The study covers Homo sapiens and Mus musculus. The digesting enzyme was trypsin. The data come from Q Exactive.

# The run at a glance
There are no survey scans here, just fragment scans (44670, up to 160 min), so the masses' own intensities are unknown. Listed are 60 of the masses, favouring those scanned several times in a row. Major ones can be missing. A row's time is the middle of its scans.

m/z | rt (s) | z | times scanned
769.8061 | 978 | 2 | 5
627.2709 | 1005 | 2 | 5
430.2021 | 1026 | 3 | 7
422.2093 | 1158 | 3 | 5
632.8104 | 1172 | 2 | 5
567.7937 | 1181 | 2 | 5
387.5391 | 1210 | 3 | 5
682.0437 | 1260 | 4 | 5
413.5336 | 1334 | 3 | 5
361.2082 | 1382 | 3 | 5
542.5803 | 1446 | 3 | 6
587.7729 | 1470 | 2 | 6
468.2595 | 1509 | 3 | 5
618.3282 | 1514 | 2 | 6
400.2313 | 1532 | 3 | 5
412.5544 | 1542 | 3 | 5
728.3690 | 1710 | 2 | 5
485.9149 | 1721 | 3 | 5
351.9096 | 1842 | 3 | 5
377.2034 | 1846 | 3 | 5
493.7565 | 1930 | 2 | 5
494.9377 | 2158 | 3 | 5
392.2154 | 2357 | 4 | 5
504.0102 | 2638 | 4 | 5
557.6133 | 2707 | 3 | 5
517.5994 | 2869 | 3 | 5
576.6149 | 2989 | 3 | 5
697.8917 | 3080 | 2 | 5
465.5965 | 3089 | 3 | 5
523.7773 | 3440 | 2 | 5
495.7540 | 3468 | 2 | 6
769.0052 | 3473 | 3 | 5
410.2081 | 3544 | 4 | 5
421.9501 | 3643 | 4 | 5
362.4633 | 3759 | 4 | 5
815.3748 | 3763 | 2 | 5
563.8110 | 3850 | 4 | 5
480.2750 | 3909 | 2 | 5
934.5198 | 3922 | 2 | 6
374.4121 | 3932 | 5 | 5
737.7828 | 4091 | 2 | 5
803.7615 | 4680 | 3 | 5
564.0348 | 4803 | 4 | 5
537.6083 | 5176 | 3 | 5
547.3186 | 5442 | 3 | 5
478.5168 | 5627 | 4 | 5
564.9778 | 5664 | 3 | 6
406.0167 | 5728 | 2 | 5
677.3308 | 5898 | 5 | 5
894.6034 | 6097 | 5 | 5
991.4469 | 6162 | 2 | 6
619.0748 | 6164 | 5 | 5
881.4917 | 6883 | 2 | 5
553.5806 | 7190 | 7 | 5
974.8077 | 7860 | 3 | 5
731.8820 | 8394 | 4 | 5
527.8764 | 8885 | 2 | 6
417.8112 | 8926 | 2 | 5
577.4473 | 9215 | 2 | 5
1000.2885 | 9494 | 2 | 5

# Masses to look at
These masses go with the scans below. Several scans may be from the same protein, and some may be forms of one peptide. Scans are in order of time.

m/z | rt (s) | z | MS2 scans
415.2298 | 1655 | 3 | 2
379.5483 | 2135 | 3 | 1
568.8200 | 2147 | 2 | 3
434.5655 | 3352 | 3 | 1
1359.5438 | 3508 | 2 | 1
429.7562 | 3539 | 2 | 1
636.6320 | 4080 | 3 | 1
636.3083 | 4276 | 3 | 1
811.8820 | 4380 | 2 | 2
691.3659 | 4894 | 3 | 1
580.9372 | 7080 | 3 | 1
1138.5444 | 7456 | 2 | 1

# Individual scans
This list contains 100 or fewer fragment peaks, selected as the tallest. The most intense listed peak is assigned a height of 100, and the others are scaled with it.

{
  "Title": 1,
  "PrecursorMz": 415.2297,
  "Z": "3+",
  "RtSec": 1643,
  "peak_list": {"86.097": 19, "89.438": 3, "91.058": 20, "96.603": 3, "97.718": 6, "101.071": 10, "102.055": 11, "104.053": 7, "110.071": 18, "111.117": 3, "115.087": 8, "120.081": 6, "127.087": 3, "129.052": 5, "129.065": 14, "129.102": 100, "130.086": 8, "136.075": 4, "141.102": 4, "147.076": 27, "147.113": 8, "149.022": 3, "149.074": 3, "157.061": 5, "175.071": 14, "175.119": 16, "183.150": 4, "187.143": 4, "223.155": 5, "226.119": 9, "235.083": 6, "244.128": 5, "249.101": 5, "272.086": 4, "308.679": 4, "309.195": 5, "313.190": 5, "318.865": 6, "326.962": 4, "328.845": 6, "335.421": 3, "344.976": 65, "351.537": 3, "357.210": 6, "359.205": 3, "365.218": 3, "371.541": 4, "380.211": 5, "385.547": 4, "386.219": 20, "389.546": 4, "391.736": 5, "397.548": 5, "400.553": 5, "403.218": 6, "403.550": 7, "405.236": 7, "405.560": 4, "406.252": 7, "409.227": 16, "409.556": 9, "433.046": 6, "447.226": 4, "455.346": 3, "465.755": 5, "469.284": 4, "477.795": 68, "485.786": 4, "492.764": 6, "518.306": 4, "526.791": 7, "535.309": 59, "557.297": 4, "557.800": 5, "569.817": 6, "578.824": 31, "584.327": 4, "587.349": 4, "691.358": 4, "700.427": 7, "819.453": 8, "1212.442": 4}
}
First choice: SSDKPIRTPSR, almost certain, 99%
Source protein: Endophilin-A2 (SH3GL1, Q99961)
Fragment matches:
imm L/I: 86.097
a2: 147.076
b2-H2O: 157.061
b2: 175.071
y1: 175.119
b3-H2O: 272.086
y5^2+: 308.679
y8^3+: 318.865
y9^3+: 357.210
y3: 359.205
y6^2+: 365.218
y10^3+: 386.219
y7-NH3^2+: 405.236
parent-H2O^3+: 409.227
parent-NH3^3+: 409.556
y8-NH3^2+: 469.284
y8^2+: 477.795
y9-NH3^2+: 526.791
y9^2+: 535.309
y10-H2O^2+: 569.817
y10^2+: 578.824

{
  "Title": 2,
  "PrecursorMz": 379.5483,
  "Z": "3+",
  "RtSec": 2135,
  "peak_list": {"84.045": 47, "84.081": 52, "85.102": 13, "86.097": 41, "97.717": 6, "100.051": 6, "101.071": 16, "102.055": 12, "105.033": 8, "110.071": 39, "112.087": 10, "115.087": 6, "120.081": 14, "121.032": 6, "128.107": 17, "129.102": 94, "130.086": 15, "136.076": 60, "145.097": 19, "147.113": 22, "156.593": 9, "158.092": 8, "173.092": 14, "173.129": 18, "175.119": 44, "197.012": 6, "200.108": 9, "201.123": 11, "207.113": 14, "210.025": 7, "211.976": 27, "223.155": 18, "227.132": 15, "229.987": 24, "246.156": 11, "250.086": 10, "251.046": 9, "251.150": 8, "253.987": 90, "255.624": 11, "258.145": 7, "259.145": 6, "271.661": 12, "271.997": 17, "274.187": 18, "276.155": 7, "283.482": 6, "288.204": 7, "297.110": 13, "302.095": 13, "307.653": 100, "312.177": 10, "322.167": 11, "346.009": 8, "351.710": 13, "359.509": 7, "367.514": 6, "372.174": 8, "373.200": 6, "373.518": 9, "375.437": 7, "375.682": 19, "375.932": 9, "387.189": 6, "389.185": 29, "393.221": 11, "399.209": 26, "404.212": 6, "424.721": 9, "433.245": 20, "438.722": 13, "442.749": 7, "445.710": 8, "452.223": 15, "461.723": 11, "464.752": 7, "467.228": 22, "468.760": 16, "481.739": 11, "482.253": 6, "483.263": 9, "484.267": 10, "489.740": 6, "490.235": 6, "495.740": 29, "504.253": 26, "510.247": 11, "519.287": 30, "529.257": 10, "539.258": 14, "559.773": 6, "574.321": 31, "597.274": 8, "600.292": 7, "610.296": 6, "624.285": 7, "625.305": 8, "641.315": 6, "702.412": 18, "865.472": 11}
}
First choice: VTAYKAVQEK, almost certain, 99%
Source protein: Thyroid hormone receptor-associated protein 3 (THRAP3, Q9Y2W1)
Fragment matches:
imm E-H2O: 84.045
imm K-NH3: 84.081
imm Q: 101.071
imm E: 102.055
y1-H2O: 129.102
y1-NH3: 130.086
imm Y: 136.076
y1: 147.113
a2: 173.129
b2: 201.123
y2-H2O: 258.145
y2: 276.155
y6^2+: 351.710
y3-NH3: 387.189
y3: 404.212
y7^2+: 433.245
y8^2+: 468.760
y9^2+: 519.287
y5: 574.321
y6: 702.412
y7: 865.472

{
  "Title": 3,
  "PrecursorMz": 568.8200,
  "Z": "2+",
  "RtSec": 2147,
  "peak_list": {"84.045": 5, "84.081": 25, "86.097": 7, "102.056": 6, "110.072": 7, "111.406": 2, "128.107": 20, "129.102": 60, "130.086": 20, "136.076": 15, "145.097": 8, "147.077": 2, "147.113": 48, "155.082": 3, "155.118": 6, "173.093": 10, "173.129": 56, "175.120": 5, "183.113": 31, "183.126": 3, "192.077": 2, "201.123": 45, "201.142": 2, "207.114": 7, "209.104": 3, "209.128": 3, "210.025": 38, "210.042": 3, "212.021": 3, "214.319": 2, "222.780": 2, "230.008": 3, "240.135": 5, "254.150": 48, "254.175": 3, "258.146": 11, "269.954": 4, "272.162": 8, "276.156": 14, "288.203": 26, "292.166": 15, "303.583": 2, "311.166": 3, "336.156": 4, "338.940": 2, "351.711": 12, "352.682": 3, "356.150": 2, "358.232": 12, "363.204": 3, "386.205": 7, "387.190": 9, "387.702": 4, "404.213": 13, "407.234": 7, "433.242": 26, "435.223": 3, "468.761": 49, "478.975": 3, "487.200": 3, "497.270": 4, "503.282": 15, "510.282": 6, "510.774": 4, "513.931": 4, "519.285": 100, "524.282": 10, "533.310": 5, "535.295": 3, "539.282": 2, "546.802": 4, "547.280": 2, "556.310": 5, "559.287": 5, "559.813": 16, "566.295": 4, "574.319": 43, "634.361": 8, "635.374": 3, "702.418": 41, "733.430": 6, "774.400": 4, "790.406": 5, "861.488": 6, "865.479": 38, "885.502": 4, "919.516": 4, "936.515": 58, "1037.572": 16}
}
Same neutral mass as scan 2, in a different charge state and at about the same time. Shared peaks include that scan's y3, y5, y6, y6^2+, y7, y7^2+, y8^2+ and y9^2+.
First choice: VTAYKAVQEK, almost certain, 99%
Source protein: Thyroid hormone receptor-associated protein 3 (THRAP3, Q9Y2W1)
Fragment matches:
imm E-H2O: 84.045
imm K-NH3: 84.081
imm E: 102.056
y1-H2O: 129.102
y1-NH3: 130.086
imm Y: 136.076
internal-TA-CO: 145.097
y1: 147.113
internal-TA-H2O: 155.082
internal-TA: 173.093
a2: 173.129
b2-H2O: 183.113
b2: 201.123
b3-H2O: 254.150
y2-H2O: 258.146
b3: 272.162
y2: 276.156
internal-YK: 292.166
internal-TAY: 336.156
y6^2+: 351.711
internal-AYK: 363.204
y3-H2O: 386.205
y3-NH3: 387.190
y3: 404.213
y7^2+: 433.242
b4: 435.223
y8^2+: 468.761
y4: 503.282
y9-H2O^2+: 510.282
y9-NH3^2+: 510.774
y9^2+: 519.285
y5-H2O: 556.310
parent-H2O^2+: 559.813
y5: 574.319
b6: 634.361
y6: 702.418
b7: 733.430
b8: 861.488
y7: 865.479
y8: 936.515
y9: 1037.572

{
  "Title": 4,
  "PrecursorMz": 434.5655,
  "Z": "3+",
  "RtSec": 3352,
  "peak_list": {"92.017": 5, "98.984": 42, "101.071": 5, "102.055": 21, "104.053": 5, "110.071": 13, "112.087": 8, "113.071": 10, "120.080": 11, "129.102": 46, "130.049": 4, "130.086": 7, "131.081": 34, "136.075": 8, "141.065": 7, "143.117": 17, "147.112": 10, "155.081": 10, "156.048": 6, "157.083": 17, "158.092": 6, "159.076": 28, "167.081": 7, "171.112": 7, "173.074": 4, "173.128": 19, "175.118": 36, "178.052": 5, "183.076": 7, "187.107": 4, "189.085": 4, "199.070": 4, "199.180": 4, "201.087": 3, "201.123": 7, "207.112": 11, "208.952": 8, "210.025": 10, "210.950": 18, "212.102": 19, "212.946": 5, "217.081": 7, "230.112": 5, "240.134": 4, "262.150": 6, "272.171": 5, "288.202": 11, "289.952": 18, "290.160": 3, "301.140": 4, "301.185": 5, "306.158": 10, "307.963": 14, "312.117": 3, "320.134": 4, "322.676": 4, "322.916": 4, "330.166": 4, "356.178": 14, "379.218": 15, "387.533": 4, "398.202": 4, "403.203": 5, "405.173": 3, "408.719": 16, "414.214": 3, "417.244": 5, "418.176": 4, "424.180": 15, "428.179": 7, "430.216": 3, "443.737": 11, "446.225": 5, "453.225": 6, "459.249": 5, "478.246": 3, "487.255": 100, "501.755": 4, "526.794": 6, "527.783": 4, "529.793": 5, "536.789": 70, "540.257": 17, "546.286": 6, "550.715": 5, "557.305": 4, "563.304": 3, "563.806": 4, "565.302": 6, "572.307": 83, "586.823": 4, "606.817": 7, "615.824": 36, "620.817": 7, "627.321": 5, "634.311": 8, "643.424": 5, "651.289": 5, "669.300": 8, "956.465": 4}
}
First choice: ASAVSELSPRER, almost certain, 99%
Source protein: Thyroid hormone receptor-associated protein 3 (THRAP3, Q9Y2W1)
Fragment matches:
imm E: 102.055
imm R-NH3: 112.087
a2: 131.081
b2-H2O: 141.065
internal-AV-CO: 143.117
y1-NH3: 158.092
b2: 159.076
internal-AV: 171.112
internal-LS-CO: 173.128
y1: 175.118
internal-VS: 187.107
internal-SE-CO: 189.085
internal-SE-H2O: 199.070
internal-LS: 201.123
b3-H2O: 212.102
internal-SE: 217.081
b3: 230.112
y5^2+: 322.676
internal-SEL: 330.166
y6^2+: 379.218
b5-H2O: 398.202
y7^2+: 443.737
y8-H2O^2+: 478.246
y8^2+: 487.255
y9-H2O^2+: 527.783
y9^2+: 536.789
y10-H2O^2+: 563.304
y10-H2O^2+ M+1: 563.806
y10^2+: 572.307
y11-H2O^2+: 606.817
y11^2+: 615.824
y5-NH3: 627.321

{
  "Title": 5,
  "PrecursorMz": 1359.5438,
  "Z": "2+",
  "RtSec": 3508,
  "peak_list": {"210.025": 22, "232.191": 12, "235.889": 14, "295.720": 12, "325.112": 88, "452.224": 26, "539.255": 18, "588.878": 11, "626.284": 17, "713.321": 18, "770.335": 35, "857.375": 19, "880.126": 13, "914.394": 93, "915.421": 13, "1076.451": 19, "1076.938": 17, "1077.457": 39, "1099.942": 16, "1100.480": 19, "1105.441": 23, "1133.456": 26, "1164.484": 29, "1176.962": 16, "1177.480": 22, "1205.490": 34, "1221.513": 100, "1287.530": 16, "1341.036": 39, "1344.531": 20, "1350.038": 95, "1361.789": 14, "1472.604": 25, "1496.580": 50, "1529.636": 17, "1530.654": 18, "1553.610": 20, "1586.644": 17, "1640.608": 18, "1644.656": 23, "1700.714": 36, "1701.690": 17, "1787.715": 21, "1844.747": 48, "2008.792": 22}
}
First choice: none found

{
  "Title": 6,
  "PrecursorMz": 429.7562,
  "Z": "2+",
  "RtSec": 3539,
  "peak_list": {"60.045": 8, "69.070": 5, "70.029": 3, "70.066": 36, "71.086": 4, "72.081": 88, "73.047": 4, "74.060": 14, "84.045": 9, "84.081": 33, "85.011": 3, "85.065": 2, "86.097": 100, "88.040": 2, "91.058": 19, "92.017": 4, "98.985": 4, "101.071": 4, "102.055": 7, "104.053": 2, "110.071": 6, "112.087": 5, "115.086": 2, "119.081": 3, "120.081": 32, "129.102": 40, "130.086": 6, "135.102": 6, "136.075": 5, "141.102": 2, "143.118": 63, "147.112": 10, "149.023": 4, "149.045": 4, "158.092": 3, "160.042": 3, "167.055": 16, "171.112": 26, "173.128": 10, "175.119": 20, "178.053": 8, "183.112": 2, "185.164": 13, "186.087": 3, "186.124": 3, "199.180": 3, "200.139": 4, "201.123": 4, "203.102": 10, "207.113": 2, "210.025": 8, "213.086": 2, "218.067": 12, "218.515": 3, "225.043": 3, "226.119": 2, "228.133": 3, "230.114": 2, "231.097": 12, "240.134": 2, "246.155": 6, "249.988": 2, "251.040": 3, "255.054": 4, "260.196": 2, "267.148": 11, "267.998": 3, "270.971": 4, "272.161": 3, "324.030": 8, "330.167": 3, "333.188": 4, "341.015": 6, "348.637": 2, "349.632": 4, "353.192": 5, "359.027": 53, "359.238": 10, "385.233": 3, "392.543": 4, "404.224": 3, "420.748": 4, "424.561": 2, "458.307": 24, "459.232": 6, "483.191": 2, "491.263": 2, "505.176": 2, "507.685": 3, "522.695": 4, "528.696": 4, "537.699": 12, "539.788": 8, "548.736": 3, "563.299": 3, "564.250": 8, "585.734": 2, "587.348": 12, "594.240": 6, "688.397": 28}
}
First choice: AVTEVLAR, almost certain, 99%
Source protein: Endophilin-A2 (SH3GL1, Q99961)
Fragment matches:
imm V: 72.081
imm T: 74.060
imm E-H2O: 84.045
imm L/I: 86.097
imm E: 102.055
imm R-NH3: 112.087
a2: 143.118
y1-NH3: 158.092
b2: 171.112
y1: 175.119
y2: 246.155
b3: 272.161
internal-VTE: 330.167
y3: 359.238
y7-H2O^2+: 385.233
parent-H2O^2+: 420.748
y4: 458.307
y5: 587.348
y6: 688.397

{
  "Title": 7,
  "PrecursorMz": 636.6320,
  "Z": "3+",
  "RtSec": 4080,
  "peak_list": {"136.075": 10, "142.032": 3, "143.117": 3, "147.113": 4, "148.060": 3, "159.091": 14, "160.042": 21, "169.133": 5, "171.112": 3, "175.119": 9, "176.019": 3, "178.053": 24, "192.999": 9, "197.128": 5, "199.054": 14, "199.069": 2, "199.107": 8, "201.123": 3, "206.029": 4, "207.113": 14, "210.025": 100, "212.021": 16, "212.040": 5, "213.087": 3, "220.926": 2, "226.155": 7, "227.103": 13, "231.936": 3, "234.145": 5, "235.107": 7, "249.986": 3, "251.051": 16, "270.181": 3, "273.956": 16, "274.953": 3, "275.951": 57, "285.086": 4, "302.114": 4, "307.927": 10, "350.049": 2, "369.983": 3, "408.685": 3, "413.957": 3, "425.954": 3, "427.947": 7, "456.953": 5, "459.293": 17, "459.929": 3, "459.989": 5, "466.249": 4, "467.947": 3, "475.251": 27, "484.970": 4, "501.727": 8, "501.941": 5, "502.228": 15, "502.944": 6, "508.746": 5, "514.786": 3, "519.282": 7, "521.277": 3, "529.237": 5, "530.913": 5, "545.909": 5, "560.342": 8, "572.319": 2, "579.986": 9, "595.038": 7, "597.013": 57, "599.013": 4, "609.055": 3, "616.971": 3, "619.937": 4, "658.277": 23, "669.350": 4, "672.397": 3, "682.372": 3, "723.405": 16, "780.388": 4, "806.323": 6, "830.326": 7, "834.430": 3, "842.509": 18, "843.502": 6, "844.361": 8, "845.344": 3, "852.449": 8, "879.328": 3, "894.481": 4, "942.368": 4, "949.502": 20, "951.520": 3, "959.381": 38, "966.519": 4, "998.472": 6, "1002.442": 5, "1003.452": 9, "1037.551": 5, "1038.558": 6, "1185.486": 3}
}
First choice: NREEEWDPEYTPKSK, almost certain, 99%
Source protein: Thyroid hormone receptor-associated protein 3 (THRAP3, Q9Y2W1)
Fragment matches:
imm Y: 136.075
y1: 147.113
imm W: 159.091
y2: 234.145
y4: 459.293
y8-H2O^2+: 466.249
y8^2+: 475.251
b4: 529.237
y5: 560.342
b5: 658.277
y6: 723.405
y7-H2O: 834.430
b6: 844.361
y7: 852.449
b7-NH3: 942.368
y8: 949.502
b7: 959.381
b9: 1185.486

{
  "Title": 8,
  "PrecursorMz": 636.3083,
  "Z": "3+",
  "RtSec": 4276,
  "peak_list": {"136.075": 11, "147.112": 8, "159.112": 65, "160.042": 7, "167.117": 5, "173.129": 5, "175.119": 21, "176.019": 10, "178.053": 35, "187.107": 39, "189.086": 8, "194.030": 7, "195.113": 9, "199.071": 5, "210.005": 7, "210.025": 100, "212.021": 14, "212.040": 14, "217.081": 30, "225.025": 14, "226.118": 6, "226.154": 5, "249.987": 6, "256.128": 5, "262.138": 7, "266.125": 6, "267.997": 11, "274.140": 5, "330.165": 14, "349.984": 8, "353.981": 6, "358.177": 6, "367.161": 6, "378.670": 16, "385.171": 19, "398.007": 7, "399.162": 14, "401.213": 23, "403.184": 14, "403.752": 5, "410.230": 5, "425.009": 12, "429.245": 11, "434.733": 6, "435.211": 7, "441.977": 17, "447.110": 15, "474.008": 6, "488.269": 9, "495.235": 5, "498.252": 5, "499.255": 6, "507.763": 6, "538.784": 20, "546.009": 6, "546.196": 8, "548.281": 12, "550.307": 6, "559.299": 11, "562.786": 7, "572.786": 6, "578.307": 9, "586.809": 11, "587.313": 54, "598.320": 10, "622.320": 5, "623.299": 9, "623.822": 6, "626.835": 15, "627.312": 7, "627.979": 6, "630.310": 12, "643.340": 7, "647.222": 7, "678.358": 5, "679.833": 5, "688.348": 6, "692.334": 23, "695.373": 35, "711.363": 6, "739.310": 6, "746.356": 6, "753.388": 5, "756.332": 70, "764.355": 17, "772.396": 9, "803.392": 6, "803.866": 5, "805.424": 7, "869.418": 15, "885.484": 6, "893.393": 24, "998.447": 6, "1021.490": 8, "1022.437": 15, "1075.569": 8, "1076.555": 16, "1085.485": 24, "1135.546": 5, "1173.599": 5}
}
First choice: QRKTEELEEESFPER, highly likely, 90%
Source protein: Thyroid hormone receptor-associated protein 3 (THRAP3, Q9Y2W1)
Fragment matches:
y1: 175.119
y3: 401.213
b7-NH3^2+: 434.733
b8-NH3^2+: 499.255
b8^2+: 507.763
y4: 548.281
parent-H2O^3+: 630.310
b5: 643.340
y12-NH3^2+: 739.310
y6-H2O: 746.356
y6: 764.355
b6: 772.396
b7: 885.484
y7: 893.393
y8: 1022.437

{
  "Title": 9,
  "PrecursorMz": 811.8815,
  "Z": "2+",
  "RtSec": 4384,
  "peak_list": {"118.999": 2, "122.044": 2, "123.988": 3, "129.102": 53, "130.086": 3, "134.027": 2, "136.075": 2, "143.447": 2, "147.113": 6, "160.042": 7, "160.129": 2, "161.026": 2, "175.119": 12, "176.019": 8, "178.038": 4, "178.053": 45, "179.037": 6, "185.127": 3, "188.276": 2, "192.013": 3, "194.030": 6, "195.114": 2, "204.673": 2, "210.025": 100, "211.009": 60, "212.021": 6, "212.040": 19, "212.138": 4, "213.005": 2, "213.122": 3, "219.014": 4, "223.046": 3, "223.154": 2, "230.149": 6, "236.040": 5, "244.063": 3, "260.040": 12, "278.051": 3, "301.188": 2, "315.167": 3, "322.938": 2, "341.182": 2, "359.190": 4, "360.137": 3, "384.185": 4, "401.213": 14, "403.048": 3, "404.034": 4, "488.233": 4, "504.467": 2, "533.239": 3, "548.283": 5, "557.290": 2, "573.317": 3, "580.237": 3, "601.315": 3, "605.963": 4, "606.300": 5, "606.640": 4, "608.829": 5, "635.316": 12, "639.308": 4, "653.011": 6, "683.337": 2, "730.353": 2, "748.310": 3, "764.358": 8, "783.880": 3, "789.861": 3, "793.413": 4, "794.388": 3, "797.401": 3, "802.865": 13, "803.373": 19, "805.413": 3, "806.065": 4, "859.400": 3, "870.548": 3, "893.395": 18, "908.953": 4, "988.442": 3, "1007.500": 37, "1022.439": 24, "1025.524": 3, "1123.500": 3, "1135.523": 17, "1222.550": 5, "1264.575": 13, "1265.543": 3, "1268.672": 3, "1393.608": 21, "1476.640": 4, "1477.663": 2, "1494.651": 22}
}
Compared with scan 8, this peptide measures about 284.15 Da lighter. Shared peaks include scan 8's y1, y3, y4, y6, y7 and y8. Shifted by that mass: scan 8's b5 to 359.190 (b3 here), b6 to 488.233 (b4 here), b7 to 601.315 (b5 here).
First choice: KTEELEEESFPER, almost certain, 99%
Source protein: Thyroid hormone receptor-associated protein 3 (THRAP3, Q9Y2W1)
Fragment matches:
y1: 175.119
b2-H2O: 212.138
b2-NH3: 213.122
b2: 230.149
b3-H2O: 341.182
b3: 359.190
internal-TEE: 360.137
y3-NH3: 384.185
y3: 401.213
b4: 488.233
y4: 548.283
b5: 601.315
y5: 635.316
b6: 730.353
y6: 764.358
parent-H2O^2+: 802.865
parent-NH3^2+: 803.373
b7: 859.400
y7: 893.395
b8: 988.442
y8: 1022.439
y9: 1135.523
b10: 1222.550
y10: 1264.575
y11: 1393.608
y12-H2O: 1476.640
y12: 1494.651

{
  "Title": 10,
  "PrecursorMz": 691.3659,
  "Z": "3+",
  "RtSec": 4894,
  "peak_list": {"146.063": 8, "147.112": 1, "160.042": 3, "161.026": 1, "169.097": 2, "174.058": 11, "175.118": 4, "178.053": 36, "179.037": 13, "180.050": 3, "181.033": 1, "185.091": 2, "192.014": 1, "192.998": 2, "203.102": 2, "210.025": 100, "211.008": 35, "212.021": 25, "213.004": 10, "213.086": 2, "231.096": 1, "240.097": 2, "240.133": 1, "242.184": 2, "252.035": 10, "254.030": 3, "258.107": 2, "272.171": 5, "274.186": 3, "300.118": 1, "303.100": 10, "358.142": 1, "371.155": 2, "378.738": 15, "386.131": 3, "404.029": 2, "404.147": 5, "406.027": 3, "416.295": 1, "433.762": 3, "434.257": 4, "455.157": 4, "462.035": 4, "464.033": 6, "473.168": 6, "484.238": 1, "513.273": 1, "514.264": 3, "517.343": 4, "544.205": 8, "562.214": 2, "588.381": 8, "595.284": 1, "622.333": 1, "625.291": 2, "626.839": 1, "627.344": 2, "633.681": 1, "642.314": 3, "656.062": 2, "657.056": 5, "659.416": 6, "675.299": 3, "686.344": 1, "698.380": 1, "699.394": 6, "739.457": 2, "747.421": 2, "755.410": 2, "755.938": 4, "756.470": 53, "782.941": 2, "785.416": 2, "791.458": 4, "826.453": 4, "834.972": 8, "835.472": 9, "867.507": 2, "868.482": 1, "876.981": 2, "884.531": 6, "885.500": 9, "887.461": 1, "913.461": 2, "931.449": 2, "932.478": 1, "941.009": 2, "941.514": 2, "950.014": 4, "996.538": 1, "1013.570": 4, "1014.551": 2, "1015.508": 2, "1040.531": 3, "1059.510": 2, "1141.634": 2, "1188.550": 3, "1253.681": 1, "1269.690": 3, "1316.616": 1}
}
First choice: [Acetyl]-METSALKQQEQPAATKIR, almost certain, 99%
Source protein: Replication factor C subunit 5 (RFC5, P40937)
Fragment matches:
a1: 146.063
internal-PA: 169.097
b1: 174.058
y1: 175.118
internal-ET-CO: 203.102
internal-ET-H2O: 213.086
internal-ET: 231.096
internal-QE-H2O: 240.097
internal-PAA: 240.133
internal-LK: 242.184
internal-QE: 258.107
b2: 303.100
y7^2+: 378.738
b3: 404.147
y3: 416.295
y8-H2O^2+: 433.762
y8-NH3^2+: 434.257
b4-H2O: 473.168
y4: 517.343
b5-H2O: 544.205
b5: 562.214
y5: 588.381
y11-NH3^2+: 626.839
y17^3+: 633.681
y6: 659.416
b6: 675.299
y12^2+: 699.394
y13-NH3^2+: 747.421
y13^2+: 755.938
y7: 756.470
y14-NH3^2+: 782.941
y14^2+: 791.458
y15-NH3^2+: 826.453
y15^2+: 834.972
y15^2+ M+1: 835.472
y8-NH3: 867.507
y16-NH3^2+: 876.981
y8: 884.531
y16^2+: 885.500
b8: 931.449
y17-H2O^2+: 941.009
y17-H2O^2+ M+1: 941.514
y17^2+: 950.014
y9-NH3: 996.538
y9: 1013.570
b9: 1059.510
y10: 1141.634
b10: 1188.550
y11: 1269.690
b11: 1316.616

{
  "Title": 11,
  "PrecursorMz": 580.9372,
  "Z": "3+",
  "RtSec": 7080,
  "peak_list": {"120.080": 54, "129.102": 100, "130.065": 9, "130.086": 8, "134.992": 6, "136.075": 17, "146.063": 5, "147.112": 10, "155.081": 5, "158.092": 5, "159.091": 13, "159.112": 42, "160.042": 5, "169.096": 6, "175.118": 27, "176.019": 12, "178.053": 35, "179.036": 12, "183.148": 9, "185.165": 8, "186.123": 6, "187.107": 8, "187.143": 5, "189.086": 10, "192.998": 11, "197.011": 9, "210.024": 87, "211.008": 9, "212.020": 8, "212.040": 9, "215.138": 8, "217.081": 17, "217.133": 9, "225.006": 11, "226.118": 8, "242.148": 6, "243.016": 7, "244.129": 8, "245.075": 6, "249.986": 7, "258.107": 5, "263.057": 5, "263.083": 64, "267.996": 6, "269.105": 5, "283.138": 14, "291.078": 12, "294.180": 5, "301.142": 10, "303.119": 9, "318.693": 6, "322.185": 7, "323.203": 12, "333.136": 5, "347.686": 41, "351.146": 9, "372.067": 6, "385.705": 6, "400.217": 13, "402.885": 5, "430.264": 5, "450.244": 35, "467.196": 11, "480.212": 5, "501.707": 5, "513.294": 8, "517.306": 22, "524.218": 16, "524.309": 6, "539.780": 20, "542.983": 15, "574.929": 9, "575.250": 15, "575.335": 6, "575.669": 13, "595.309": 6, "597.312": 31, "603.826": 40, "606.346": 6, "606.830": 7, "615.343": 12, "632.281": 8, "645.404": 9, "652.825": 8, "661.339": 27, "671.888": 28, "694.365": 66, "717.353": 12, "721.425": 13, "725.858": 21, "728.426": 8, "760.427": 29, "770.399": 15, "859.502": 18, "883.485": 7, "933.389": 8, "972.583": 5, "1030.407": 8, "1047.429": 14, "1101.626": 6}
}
First choice: C[Pyro-carbamidomethyl]FEDKRNNPFQFR, more likely than not, 75%; alternatively something else, less likely, 25%
Source protein: Cleavage and polyadenylation specificity factor subunit 2 (CPSF2, Q9P2I0), if the peptide is right
Fragment matches:
imm F: 120.080
y1-NH3: 158.092
y1: 175.118
a2: 263.083
b2: 291.078
y2: 322.185
y5^2+: 347.686
y3: 450.244
b7^2+: 467.196
b8^2+: 524.218
y8^2+: 539.780
parent-H2O^3+: 574.929
y9-NH3^2+: 595.309
y4: 597.312
y9^2+: 603.826
y10-NH3^2+: 652.825
y10^2+: 661.339
y5: 694.365
y11-NH3^2+: 717.353
y11^2+: 725.858
b7: 933.389
b8-NH3: 1030.407
b8: 1047.429

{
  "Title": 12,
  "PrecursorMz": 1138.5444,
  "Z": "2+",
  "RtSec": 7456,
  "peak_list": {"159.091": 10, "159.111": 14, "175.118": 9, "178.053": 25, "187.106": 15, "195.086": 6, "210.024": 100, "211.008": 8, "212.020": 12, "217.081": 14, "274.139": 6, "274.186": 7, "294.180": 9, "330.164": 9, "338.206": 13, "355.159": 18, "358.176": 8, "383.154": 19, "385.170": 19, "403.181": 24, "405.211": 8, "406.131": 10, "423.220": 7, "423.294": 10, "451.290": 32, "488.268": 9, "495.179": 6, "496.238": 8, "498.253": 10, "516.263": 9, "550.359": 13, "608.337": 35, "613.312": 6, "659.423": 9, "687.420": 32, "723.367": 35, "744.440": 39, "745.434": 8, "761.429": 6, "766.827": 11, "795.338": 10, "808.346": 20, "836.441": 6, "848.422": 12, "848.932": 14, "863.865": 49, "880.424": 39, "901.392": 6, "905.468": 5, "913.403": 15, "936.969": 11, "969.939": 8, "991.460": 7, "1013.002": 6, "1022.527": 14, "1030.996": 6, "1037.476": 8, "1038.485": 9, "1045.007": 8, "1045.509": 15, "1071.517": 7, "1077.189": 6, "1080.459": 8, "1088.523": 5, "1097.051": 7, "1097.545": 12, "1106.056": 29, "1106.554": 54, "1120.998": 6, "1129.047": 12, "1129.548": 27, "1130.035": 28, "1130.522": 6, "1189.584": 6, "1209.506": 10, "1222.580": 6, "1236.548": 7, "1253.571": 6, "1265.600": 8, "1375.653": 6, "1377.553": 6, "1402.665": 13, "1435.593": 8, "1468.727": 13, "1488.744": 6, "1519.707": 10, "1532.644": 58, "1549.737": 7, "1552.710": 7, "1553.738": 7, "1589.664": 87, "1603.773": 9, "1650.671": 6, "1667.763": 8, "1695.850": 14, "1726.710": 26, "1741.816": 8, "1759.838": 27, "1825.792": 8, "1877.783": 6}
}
First choice: [Gln->pyro-Glu]-QLIIVHGPPEASQDLAEC[Carbamidomethyl]C[Carbamidomethyl]R, almost certain, 99%
Source protein: Cleavage and polyadenylation specificity factor subunit 2 (CPSF2, Q9P2I0)
Fragment matches:
y1: 175.118
b3: 338.206
internal-PEAS: 385.170
a4: 423.294
b4: 451.290
y3: 495.179
b5: 550.359
a6: 659.423
b6: 687.420
b7: 744.440
y13^2+: 766.827
y14^2+: 795.338
y6: 808.346
y15^2+: 863.865
y16^2+: 913.403
y17^2+: 969.939
parent-H2O^2+: 1129.548
parent-NH3^2+: 1130.035
y10: 1209.506
y12: 1435.593
b14: 1468.727
y13: 1532.644
y14: 1589.664
y15: 1726.710
y16: 1825.792

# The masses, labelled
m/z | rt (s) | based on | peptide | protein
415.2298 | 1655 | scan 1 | SSDKPIRTPSR | SH3GL1
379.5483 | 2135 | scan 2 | VTAYKAVQEK | THRAP3
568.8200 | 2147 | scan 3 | VTAYKAVQEK | THRAP3
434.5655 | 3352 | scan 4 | ASAVSELSPRER | THRAP3
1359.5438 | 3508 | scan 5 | unassigned | -
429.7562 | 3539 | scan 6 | AVTEVLAR | SH3GL1
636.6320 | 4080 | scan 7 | NREEEWDPEYTPKSK | THRAP3
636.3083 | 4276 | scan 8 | QRKTEELEEESFPER | THRAP3
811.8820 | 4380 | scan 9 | KTEELEEESFPER | THRAP3
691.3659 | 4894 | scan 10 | [Acetyl]-METSALKQQEQPAATKIR | RFC5
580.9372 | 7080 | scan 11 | C[Pyro-carbamidomethyl]FEDKRNNPFQFR (uncertain) | CPSF2, if the peptide is right
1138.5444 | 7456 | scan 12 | [Gln->pyro-Glu]-QLIIVHGPPEASQDLAEC[Carbamidomethyl]C[Carbamidomethyl]R | CPSF2

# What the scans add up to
- Scans 1 and 6: 2 peptides of Endophilin-A2 (SH3GL1, Q99961). These scans cover residues 46-53 and 291-301 of its 368 residues.
- Scans 2, 3, 4, 7, 8 and 9: 5 peptides of Thyroid hormone receptor-associated protein 3 (THRAP3, Q9Y2W1). These scans cover residues 236-247, 484-498, 523-532 and 864-878 of its 955 residues.